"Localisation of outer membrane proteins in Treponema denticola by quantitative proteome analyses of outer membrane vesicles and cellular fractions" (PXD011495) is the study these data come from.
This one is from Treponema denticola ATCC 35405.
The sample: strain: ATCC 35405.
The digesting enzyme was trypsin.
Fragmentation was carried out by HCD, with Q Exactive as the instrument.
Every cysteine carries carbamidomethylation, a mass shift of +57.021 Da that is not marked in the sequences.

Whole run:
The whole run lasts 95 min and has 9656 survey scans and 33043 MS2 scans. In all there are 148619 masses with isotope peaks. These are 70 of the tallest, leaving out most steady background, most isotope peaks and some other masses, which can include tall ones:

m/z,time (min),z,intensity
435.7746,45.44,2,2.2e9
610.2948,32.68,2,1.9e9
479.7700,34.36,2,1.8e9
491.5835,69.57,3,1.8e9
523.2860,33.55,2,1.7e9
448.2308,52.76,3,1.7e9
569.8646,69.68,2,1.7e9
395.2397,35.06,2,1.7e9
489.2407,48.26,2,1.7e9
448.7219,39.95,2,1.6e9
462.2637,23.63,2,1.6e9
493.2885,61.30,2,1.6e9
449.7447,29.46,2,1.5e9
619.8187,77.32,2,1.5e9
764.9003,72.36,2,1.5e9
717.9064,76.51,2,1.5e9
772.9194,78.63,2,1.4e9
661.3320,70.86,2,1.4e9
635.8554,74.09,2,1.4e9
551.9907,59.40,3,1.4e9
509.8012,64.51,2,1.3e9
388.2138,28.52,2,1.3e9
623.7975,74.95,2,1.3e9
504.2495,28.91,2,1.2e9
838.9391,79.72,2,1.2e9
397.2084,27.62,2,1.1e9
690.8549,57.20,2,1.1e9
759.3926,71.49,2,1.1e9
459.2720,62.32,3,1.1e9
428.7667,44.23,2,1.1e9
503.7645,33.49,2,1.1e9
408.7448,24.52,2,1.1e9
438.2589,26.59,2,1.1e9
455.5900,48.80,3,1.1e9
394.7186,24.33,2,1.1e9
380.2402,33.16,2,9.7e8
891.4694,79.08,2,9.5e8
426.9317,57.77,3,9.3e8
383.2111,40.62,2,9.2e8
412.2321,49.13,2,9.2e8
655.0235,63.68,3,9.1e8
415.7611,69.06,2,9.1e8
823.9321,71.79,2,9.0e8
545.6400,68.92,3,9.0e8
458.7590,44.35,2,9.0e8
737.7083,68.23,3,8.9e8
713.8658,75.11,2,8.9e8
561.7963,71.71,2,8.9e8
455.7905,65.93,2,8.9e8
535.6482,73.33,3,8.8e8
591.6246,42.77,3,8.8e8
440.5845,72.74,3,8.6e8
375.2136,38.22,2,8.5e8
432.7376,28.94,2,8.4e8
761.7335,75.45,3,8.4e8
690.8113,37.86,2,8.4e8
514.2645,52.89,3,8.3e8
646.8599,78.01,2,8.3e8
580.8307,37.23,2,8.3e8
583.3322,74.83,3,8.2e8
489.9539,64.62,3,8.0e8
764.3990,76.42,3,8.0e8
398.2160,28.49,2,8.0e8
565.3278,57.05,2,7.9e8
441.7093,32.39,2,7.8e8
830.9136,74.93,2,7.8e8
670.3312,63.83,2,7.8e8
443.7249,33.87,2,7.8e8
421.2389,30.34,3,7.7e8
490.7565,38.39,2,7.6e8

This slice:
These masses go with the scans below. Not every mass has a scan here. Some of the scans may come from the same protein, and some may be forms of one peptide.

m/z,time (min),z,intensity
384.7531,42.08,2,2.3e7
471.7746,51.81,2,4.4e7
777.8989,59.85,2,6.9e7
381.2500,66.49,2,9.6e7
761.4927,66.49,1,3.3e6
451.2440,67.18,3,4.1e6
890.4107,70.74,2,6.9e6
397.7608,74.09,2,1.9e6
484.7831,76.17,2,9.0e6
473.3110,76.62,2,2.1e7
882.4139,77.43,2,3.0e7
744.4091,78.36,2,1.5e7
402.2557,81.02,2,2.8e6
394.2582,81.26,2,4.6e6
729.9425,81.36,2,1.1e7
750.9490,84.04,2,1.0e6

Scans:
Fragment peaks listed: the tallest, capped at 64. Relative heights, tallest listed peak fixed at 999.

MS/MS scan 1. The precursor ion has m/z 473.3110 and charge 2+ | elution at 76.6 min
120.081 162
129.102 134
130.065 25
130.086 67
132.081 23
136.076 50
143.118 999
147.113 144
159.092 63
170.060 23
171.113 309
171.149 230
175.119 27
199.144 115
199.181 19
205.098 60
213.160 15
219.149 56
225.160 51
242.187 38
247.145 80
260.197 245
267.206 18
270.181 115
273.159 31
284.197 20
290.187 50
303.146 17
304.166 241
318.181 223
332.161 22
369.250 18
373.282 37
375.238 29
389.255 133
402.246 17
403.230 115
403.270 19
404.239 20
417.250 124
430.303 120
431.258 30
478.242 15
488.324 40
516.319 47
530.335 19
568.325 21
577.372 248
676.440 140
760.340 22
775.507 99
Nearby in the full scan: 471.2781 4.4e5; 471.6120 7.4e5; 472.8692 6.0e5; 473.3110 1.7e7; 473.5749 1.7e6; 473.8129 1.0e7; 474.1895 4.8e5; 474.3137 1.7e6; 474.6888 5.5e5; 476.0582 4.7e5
What each peak is: 147.113 y1 | 260.197 y2 | 373.282 y3 | 430.303 y4 | 577.372 y5 | 676.440 y6 | 775.507 y7 | 171.113 b2 | 270.181 b3 | 369.250 b4 | 516.319 b5 | 129.102 y1-H2O | 130.086 y1-NH3 | 143.118 a2 | 242.187 a3 | 488.324 a5 | 171.149 VV-CO internal | 199.144 VV internal | 205.098 FG internal | 213.160 IV internal | 219.149 VF-CO internal | 247.145 VF internal | 284.197 GII internal | 304.166 VFG internal | 318.181 FGI internal | 417.250 VFGI internal | 120.081 Imm-F
Ranking:
- GIVVFGIIK | almost certain

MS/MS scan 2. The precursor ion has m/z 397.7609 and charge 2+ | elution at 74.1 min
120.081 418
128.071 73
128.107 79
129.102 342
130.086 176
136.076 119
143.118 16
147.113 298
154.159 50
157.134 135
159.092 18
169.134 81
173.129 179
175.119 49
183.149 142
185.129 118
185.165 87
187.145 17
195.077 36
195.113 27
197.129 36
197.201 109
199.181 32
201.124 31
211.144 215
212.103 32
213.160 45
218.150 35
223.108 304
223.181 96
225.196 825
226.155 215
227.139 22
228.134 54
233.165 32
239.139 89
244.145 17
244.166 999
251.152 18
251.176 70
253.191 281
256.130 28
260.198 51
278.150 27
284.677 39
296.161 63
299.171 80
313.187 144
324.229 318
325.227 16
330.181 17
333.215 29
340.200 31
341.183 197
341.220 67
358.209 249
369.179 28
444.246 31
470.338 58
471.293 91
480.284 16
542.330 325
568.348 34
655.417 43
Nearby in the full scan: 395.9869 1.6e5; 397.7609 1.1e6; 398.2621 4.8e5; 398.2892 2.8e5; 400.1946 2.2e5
What each peak is: 147.113 y1 | 244.166 y2 | 358.209 y3 | 471.293 y4 | 542.330 y5 | 655.417 y6 | 253.191 b2 | 324.229 b3 | 129.102 y1-H2O | 130.086 y1-NH3 | 226.155 y2-H2O | 227.139 y2-NH3 | 340.200 y3-H2O | 341.183 y3-NH3 | 225.196 a2 | 157.134 IA-CO internal | 185.129 IA internal | 212.103 NP internal | 228.134 LN internal | 299.171 ALN internal
Ranking:
- [+26.0157]-IIALNPK | about even
- [+26.0157]-ILAINPK | less likely

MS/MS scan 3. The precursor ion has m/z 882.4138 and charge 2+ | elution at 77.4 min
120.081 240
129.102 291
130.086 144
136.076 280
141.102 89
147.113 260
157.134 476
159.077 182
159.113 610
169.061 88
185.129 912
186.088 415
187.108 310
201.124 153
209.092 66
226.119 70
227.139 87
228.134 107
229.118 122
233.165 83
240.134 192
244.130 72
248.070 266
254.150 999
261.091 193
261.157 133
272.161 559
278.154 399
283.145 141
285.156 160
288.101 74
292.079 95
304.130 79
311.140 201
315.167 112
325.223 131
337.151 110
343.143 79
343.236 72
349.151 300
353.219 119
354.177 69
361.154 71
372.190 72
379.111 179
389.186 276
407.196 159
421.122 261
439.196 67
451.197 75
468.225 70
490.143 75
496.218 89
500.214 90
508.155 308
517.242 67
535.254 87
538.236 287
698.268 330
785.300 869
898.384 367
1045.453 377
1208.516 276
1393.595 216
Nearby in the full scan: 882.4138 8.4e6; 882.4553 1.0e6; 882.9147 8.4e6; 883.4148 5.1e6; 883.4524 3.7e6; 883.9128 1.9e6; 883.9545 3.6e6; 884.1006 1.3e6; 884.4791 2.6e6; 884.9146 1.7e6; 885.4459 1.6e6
What each peak is: 147.113 y1 | 278.154 y2 | 407.196 y3 | 538.236 y4 | 698.268 y5 | 785.300 y6 | 898.384 y7 | 1045.453 y8 | 1208.516 y9 | 1393.595 y11 | 185.129 b2 | 272.161 b3 | 129.102 y1-H2O | 130.086 y1-NH3 | 389.186 y3-H2O | 254.150 b3-H2O | 353.219 b4-H2O | 157.134 a2 | 159.077 AS internal | 159.113 SV-CO internal | 186.088 GQ internal | 187.108 SV internal | 201.124 IS internal | 226.119 SVG-H2O internal | 244.130 SVG internal | 248.070 SC internal | 261.091 ME internal | 283.145 YF-CO internal | 285.156 VGQ internal | 292.079 CM internal | 311.140 YF internal | 315.167 ASVG internal | 343.143 ISC-H2O internal | 349.151 GQY internal | 361.154 ISC internal | 372.190 SVGQ internal | 379.111 SCM internal | 421.122 CME internal | 439.196 QYF internal | 496.218 GQYF internal | 508.155 SCME internal | 120.081 Imm-F | 136.076 Imm-Y
Ranking:
- IASVGQYFISCMEMK | almost certain

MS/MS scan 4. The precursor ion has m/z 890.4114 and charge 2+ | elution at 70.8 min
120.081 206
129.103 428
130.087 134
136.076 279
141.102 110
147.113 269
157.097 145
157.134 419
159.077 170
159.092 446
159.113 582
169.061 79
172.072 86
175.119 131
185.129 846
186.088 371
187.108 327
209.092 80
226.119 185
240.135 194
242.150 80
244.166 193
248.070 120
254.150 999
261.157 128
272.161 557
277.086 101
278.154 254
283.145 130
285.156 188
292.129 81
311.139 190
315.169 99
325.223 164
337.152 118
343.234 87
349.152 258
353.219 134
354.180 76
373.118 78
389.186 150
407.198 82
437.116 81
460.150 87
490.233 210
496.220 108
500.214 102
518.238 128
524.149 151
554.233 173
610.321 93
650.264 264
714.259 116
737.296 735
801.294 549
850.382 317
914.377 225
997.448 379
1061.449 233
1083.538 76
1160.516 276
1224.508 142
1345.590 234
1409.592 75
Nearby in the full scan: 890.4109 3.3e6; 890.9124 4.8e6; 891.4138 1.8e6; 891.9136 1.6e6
Against scan 3, this peptide measures about 16.00 Da heavier. The peaks in common include scan 3's b2, b3, y1, y2 and y3. Moved by the same mass: that scan's y4 to 554.233, y5 to 714.259, y6 to 801.294, y7 to 914.377, y8 to 1061.449.
What each peak is: 147.113 y1 | 278.154 y2 | 407.198 y3 | 554.233 y4 | 714.259 y5 | 801.294 y6 | 914.377 y7 | 1061.449 y8 | 1224.508 y9 | 1409.592 y11 | 185.129 b2 | 272.161 b3 | 129.103 y1-H2O | 130.087 y1-NH3 | 389.186 y3-H2O | 490.233 y4-CH4SO | 650.264 y5-CH4SO | 737.296 y6-CH4SO | 850.382 y7-CH4SO | 997.448 y8-CH4SO | 1160.516 y9-CH4SO | 1345.590 y11-CH4SO | 254.150 b3-H2O | 353.219 b4-H2O | 157.134 a2 | 244.166 a3 | 157.097 VG internal | 159.077 AS internal | 159.113 SV-CO internal | 186.088 GQ internal | 187.108 SV internal | 248.070 SC internal | 277.086 M[+15.9949]E internal | 283.145 YF-CO internal | 285.156 VGQ internal | 292.129 QY internal | 311.139 YF internal | 315.169 ASVG internal | 349.152 GQY internal | 437.116 CM[+15.9949]E internal | 496.220 GQYF internal | 524.149 SCM[+15.9949]E internal | 120.081 Imm-F | 136.076 Imm-Y
Ranking:
- IASVGQYFISCM[+15.9949]EMK | almost certain

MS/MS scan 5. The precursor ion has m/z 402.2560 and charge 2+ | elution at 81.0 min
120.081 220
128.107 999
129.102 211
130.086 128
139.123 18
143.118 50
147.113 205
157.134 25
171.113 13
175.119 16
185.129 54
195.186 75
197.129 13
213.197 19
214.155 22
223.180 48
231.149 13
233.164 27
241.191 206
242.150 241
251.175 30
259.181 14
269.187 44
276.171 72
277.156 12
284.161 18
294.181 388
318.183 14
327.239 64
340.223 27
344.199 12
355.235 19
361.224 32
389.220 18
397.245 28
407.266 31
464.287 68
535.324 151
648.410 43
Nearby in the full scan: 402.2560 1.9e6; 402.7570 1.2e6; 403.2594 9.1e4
What each peak is: 147.113 y1 | 294.181 y2 | 407.266 y3 | 464.287 y4 | 535.324 y5 | 648.410 y6 | 269.187 b2 | 340.223 b3 | 397.245 b4 | 129.102 y1-H2O | 130.086 y1-NH3 | 276.171 y2-H2O | 277.156 y2-NH3 | 251.175 b2-H2O | 128.107 a1 | 241.191 a2 | 143.118 GI-CO internal | 157.134 LA-CO internal | 171.113 GI internal | 185.129 LA internal | 242.150 LAG internal | 318.183 GIF internal | 355.235 LAGI internal | 389.220 AGIF internal | 120.081 Imm-F
Ranking:
- [+42.0106]-LLAGIFK | highly likely

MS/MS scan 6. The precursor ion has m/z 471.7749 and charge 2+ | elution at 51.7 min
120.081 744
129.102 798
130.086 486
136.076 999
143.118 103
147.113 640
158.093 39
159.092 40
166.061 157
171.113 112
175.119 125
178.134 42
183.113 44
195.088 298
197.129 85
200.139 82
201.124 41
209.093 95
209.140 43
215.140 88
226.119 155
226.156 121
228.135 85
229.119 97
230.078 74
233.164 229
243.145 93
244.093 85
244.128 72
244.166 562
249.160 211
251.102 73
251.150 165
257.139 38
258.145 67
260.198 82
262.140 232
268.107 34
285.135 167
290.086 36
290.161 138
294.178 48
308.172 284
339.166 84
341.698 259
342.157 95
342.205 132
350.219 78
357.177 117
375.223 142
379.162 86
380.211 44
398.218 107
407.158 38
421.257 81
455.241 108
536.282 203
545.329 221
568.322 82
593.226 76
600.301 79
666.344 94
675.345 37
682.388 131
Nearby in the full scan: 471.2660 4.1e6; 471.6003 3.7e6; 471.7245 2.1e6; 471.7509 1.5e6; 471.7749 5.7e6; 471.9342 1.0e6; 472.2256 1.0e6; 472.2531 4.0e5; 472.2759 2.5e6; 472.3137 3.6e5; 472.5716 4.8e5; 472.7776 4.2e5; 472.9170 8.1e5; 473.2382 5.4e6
What each peak is: 147.113 y1 | 262.140 y2 | 375.223 y3 | 545.329 y5 | 682.388 y6 | 341.698 y6++ | 398.218 b3 | 455.241 b4 | 568.322 b5 | 129.102 y1-H2O | 130.086 y1-NH3 | 244.128 y2-H2O | 380.211 b3-H2O | 233.164 a2 | 308.172 HGI internal | 342.157 FHG internal | 342.205 ILD internal | 421.257 HGIL internal | 120.081 Imm-F
Ranking:
- LFHGILDK | almost certain

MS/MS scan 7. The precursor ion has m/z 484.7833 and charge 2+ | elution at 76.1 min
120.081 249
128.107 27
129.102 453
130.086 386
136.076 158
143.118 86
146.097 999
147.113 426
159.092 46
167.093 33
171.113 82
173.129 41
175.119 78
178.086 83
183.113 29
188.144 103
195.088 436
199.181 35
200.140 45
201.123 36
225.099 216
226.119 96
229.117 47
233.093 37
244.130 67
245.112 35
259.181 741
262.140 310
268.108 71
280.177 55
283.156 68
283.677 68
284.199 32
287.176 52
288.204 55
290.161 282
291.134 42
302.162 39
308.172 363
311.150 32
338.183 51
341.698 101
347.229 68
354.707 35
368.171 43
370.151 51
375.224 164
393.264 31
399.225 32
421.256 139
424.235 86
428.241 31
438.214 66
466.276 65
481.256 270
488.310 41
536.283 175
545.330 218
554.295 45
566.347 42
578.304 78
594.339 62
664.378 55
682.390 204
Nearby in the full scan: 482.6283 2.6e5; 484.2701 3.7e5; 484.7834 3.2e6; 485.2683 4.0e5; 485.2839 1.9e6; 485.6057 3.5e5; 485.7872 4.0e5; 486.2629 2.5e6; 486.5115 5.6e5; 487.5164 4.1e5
Compared with scan 6, the neutral mass is about 26.02 Da heavier. The peaks in common include scan 6's y1, y2, y3, y5, y6 and y6++. Shifted by that mass: scan 6's b3 to 424.235, b4 to 481.256, b5 to 594.339.
What each peak is: 147.113 y1 | 262.140 y2 | 375.224 y3 | 488.310 y4 | 545.330 y5 | 682.390 y6 | 341.698 y6++ | 287.176 b2 | 424.235 b3 | 481.256 b4 | 594.339 b5 | 129.102 y1-H2O | 130.086 y1-NH3 | 244.130 y2-H2O | 245.112 y2-NH3 | 664.378 y6-H2O | 259.181 a2 | 566.347 a5 | 284.199 GIL internal | 308.172 HGI internal | 399.225 GILD internal | 421.256 HGIL internal | 120.081 Imm-F
Ranking:
- [+26.0157]-LFHGILDK | highly likely

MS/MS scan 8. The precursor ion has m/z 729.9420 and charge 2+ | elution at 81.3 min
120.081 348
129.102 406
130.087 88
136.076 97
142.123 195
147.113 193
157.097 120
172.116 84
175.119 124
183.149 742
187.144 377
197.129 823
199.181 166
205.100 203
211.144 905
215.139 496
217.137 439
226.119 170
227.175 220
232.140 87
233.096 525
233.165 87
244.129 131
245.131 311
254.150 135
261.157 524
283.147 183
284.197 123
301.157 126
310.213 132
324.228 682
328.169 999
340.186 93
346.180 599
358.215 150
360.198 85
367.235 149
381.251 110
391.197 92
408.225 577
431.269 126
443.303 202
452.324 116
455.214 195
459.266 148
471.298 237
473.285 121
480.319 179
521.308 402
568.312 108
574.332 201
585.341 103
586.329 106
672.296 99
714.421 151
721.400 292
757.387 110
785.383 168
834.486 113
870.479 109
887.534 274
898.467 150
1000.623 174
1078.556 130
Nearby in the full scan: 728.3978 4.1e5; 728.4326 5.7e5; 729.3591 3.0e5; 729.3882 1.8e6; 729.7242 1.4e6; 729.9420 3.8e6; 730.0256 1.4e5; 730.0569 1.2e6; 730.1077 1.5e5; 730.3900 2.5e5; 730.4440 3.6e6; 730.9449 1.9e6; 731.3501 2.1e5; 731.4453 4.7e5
What each peak is: 147.113 y1 | 261.157 y2 | 408.225 y3 | 521.308 y4 | 887.534 y8 | 1000.623 y9 | 215.139 b2 | 346.180 b3 | 459.266 b4 | 129.102 y1-H2O | 130.087 y1-NH3 | 244.129 y2-NH3 | 391.197 y3-NH3 | 714.421 y6-NH3 | 197.129 b2-H2O | 328.169 b3-H2O | 187.144 a2 | 431.269 a4 | 254.150 GVP internal | 284.197 LLG internal | 310.213 VPL internal | 324.228 PLL internal | 358.215 MLL internal | 367.235 LGVP internal | 471.298 PLLF internal | 585.341 PLLFN internal | 120.081 Imm-F
Ranking:
- ITMLLGVPLLFNK | almost certain

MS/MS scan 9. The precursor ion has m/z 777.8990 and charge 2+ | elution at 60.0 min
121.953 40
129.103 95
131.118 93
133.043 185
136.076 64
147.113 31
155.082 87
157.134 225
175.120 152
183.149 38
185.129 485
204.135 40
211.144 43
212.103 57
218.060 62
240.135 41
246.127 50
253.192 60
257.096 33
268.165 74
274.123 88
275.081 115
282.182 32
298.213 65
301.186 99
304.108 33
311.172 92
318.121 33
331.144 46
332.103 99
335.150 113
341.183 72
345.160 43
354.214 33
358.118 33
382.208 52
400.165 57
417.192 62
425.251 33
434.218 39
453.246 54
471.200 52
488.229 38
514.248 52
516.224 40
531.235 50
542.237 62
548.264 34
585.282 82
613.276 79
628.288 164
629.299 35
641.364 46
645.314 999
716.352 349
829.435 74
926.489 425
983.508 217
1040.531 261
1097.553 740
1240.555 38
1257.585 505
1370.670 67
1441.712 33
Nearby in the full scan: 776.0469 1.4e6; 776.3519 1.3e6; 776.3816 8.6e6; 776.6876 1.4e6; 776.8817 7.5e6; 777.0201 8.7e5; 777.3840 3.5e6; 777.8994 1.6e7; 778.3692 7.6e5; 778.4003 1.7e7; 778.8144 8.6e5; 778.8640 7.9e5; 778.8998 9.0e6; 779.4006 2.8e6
What each peak is: 175.120 y1 | 335.150 y2 | 434.218 y3 | 548.264 y4 | 645.314 y5 | 716.352 y6 | 829.435 y7 | 926.489 y8 | 983.508 y9 | 1040.531 y10 | 1097.553 y11 | 1257.585 y12 | 1370.670 y13 | 1441.712 y14 | 185.129 b2 | 298.213 b3 | 318.121 y2-NH3 | 417.192 y3-NH3 | 531.235 y4-NH3 | 628.288 y5-NH3 | 1240.555 y12-NH3 | 157.134 a2 | 155.082 GP internal | 183.149 PL-CO internal | 211.144 PL internal | 212.103 PN internal | 218.060 CG internal | 246.127 IC-CO internal | 268.165 GPL internal | 274.123 IC internal | 275.081 CGG internal | 282.182 PLA internal | 311.172 PNV internal | 331.144 ICG internal | 332.103 CGGG internal | 345.160 AIC internal | 382.208 APNV internal | 471.200 PNVC internal | 133.043 Imm-C(cam)
Ranking:
- IAICGGGPLAPNVCR | almost certain

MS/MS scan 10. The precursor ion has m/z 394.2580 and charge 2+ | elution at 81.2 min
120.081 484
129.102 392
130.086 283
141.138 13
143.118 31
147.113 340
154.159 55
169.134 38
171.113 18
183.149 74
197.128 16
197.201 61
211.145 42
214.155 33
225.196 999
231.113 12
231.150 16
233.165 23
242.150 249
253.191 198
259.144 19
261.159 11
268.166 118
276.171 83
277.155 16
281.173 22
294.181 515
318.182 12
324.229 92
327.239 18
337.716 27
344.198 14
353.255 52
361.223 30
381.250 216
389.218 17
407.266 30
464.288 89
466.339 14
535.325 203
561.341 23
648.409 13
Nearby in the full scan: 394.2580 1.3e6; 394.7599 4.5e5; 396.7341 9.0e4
Relative to scan 5, the neutral mass is about 16.00 Da lighter. The peaks in common include that scan's y1, y2, y3, y4, y5 and y6. Shifted by that mass: that scan's b2 to 253.191, b3 to 324.229, b4 to 381.250.
What each peak is: 147.113 y1 | 294.181 y2 | 407.266 y3 | 464.288 y4 | 535.325 y5 | 268.166 y5++ | 648.409 y6 | 253.191 b2 | 324.229 b3 | 381.250 b4 | 129.102 y1-H2O | 130.086 y1-NH3 | 276.171 y2-H2O | 277.155 y2-NH3 | 225.196 a2 | 353.255 a4 | 143.118 GI-CO internal | 171.113 GI internal | 233.165 IF-CO internal | 242.150 LAG internal | 261.159 IF internal | 318.182 GIF internal | 389.218 AGIF internal | 120.081 Imm-F
Ranking:
- [+26.0157]-LLAGIFK | highly likely

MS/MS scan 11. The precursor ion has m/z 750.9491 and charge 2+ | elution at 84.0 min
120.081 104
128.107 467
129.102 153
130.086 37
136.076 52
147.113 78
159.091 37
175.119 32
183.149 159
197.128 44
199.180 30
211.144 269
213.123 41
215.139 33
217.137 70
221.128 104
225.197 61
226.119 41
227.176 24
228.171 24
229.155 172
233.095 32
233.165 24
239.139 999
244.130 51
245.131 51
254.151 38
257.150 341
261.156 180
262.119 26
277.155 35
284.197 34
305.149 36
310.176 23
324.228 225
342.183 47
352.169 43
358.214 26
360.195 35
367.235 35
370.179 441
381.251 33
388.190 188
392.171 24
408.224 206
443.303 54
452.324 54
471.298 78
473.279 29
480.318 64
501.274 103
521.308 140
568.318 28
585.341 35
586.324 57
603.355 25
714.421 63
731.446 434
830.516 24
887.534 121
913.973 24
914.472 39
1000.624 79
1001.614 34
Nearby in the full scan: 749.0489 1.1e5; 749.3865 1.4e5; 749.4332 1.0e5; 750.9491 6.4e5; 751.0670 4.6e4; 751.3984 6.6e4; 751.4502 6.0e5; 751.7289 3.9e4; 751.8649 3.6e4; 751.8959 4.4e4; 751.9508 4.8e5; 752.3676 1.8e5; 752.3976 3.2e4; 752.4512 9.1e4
Compared with scan 8, the neutral mass is about 42.01 Da heavier. Shared peaks include that scan's y1, y2, y3, y4, y8 and y9. Moved by the same mass: that scan's b2 to 257.150, b3 to 388.190, b4 to 501.274.
What each peak is: 147.113 y1 | 261.156 y2 | 408.224 y3 | 521.308 y4 | 731.446 y6 | 830.516 y7 | 887.534 y8 | 1000.624 y9 | 257.150 b2 | 388.190 b3 | 501.274 b4 | 129.102 y1-H2O | 130.086 y1-NH3 | 244.130 y2-NH3 | 714.421 y6-NH3 | 239.139 b2-H2O | 370.179 b3-H2O | 128.107 a1 | 229.155 a2 | 360.195 a3 | 473.279 a4 | 183.149 PL-CO internal | 197.128 VP internal | 199.180 LL-CO internal | 211.144 PL internal | 217.137 ML-CO internal | 227.176 LL internal | 233.095 TM internal | 245.131 ML internal | 254.151 GVP internal | 262.119 FN internal | 284.197 LLG internal | 324.228 PLL internal | 358.214 MLL internal | 367.235 LGVP internal | 471.298 PLLF internal | 585.341 PLLFN internal | 120.081 Imm-F
Ranking:
- [+42.0106]-ITMLLGVPLLFNK | highly likely

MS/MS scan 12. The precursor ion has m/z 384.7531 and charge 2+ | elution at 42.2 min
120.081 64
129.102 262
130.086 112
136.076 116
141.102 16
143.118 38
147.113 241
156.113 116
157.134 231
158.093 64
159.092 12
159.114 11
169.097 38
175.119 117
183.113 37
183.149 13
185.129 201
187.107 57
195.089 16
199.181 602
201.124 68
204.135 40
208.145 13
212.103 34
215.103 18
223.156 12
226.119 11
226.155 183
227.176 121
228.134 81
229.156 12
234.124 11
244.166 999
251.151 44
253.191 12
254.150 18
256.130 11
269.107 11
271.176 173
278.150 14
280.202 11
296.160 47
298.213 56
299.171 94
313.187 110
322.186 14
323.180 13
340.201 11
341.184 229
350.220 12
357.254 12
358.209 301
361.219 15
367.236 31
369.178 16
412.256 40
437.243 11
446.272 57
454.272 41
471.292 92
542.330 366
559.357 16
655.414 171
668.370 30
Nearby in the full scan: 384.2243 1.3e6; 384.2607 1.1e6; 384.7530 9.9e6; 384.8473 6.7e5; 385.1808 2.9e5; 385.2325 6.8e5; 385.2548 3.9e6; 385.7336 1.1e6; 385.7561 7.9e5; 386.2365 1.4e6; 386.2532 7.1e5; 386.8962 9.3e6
What each peak is: 147.113 y1 | 244.166 y2 | 358.209 y3 | 471.292 y4 | 542.330 y5 | 655.414 y6 | 227.176 b2 | 298.213 b3 | 129.102 y1-H2O | 130.086 y1-NH3 | 226.155 y2-H2O | 340.201 y3-H2O | 341.184 y3-NH3 | 280.202 b3-H2O | 199.181 a2 | 157.134 LA-CO internal | 185.129 LA internal | 212.103 NP internal | 228.134 IN internal | 299.171 AIN internal | 412.256 LAIN internal
Ranking:
- ILAINPK | about even
- IIALNPK | about even

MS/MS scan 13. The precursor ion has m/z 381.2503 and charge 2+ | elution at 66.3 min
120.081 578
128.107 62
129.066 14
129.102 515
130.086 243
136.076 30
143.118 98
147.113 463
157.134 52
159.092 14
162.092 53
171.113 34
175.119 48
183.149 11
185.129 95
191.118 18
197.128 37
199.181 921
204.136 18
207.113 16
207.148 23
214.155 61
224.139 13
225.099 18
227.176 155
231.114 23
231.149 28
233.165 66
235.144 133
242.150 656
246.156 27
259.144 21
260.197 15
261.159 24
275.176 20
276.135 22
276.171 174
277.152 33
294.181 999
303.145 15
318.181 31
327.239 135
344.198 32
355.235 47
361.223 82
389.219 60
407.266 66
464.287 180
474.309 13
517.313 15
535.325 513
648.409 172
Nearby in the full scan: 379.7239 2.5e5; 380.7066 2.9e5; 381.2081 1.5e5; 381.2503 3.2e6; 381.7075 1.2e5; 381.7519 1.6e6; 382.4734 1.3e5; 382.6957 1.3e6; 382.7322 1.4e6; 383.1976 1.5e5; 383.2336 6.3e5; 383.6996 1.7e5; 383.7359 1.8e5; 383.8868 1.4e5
Compared with scan 10, this peptide measures about 26.02 Da lighter. Recurring here: that scan's y1, y2, y3, y4, y5 and y6. Moved by the same mass: scan 10's b2 to 227.176, b4 to 355.235.
What each peak is: 147.113 y1 | 294.181 y2 | 407.266 y3 | 464.287 y4 | 535.325 y5 | 648.409 y6 | 227.176 b2 | 355.235 b4 | 129.102 y1-H2O | 130.086 y1-NH3 | 276.171 y2-H2O | 277.152 y2-NH3 | 199.181 a2 | 327.239 a4 | 129.066 AG internal | 143.118 GI-CO internal | 157.134 LA-CO internal | 171.113 GI internal | 185.129 LA internal | 233.165 IF-CO internal | 242.150 LAG internal | 261.159 IF internal | 318.181 GIF internal | 389.219 AGIF internal | 120.081 Imm-F
Ranking:
- LLAGIFK | almost certain

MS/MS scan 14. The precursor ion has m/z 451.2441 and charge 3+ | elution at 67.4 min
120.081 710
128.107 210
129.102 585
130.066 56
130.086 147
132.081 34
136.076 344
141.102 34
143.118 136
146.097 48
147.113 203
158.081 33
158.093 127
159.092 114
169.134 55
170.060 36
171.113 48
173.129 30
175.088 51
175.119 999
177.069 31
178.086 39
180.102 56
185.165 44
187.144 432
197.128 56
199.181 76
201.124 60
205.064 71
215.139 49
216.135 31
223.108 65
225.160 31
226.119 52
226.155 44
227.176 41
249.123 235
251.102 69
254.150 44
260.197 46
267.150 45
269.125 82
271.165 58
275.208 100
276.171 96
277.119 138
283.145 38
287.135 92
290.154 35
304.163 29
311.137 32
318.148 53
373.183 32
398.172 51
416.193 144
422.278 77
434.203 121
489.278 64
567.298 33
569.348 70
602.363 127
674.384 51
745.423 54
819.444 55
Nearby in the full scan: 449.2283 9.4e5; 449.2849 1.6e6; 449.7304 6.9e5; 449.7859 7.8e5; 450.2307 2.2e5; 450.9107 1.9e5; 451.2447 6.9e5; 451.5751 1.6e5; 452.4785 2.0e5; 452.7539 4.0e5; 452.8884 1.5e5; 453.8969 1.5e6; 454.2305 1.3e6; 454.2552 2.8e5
What each peak is: 147.113 y1 | 275.208 y2 | 422.278 y3 | 569.348 y4 | 819.444 y6 | 215.139 b2 | 129.102 y1-H2O | 130.086 y1-NH3 | 197.128 b2-H2O | 187.144 a2 | 318.148 LM[+15.9949]G internal | 398.172 SYF internal | 120.081 Imm-F | 136.076 Imm-Y
Ranking:
- TLM[+15.9949]GISYFFKK picked at isotope +1 | highly likely

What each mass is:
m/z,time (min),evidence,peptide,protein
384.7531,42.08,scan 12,ILAINPK (I or L uncertain),"Long-chain-fatty-acid--CoA ligase, putative (Q73P57)"
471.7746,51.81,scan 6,LFHGILDK,"Long-chain-fatty-acid--CoA ligase, putative (Q73P57)"
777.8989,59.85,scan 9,IAICGGGPLAPNVCR,"Long-chain-fatty-acid--CoA ligase, putative (Q73P57)"
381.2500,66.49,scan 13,LLAGIFK,"Long-chain-fatty-acid--CoA ligase, putative (Q73P57)"
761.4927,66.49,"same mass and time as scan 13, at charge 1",LLAGIFK,"Long-chain-fatty-acid--CoA ligase, putative (Q73P57)"
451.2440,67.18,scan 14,TLM[+15.9949]GISYFFKK picked at isotope +1,"Long-chain-fatty-acid--CoA ligase, putative (Q73P57)"
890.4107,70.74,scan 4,IASVGQYFISCM[+15.9949]EMK,"Long-chain-fatty-acid--CoA ligase, putative (Q73P57)"
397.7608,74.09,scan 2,[+26.0157]-IIALNPK (I or L uncertain),"Long-chain-fatty-acid--CoA ligase, putative (Q73P57)"
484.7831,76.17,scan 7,[+26.0157]-LFHGILDK,"Long-chain-fatty-acid--CoA ligase, putative (Q73P57)"
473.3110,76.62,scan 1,GIVVFGIIK,"Long-chain-fatty-acid--CoA ligase, putative (Q73P57)"
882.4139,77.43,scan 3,IASVGQYFISCMEMK,"Long-chain-fatty-acid--CoA ligase, putative (Q73P57)"
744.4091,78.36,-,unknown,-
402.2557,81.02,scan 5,[+42.0106]-LLAGIFK,"Long-chain-fatty-acid--CoA ligase, putative (Q73P57)"
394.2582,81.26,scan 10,[+26.0157]-LLAGIFK,"Long-chain-fatty-acid--CoA ligase, putative (Q73P57)"
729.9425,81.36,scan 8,ITMLLGVPLLFNK,"Long-chain-fatty-acid--CoA ligase, putative (Q73P57)"
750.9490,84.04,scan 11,[+42.0106]-ITMLLGVPLLFNK,"Long-chain-fatty-acid--CoA ligase, putative (Q73P57)"

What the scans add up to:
- Scans 1, 2, 3, 4, 5, 6, 7, 8, 9, 10, 11, 12, 13 and 14: 9 peptides of Long-chain-fatty-acid--CoA ligase, putative (TDE_0942, Q73P57). These scans cover residues 271-290, 296-315, 325-332, 340-354, 375-381 and 386-400 of its 575 residues.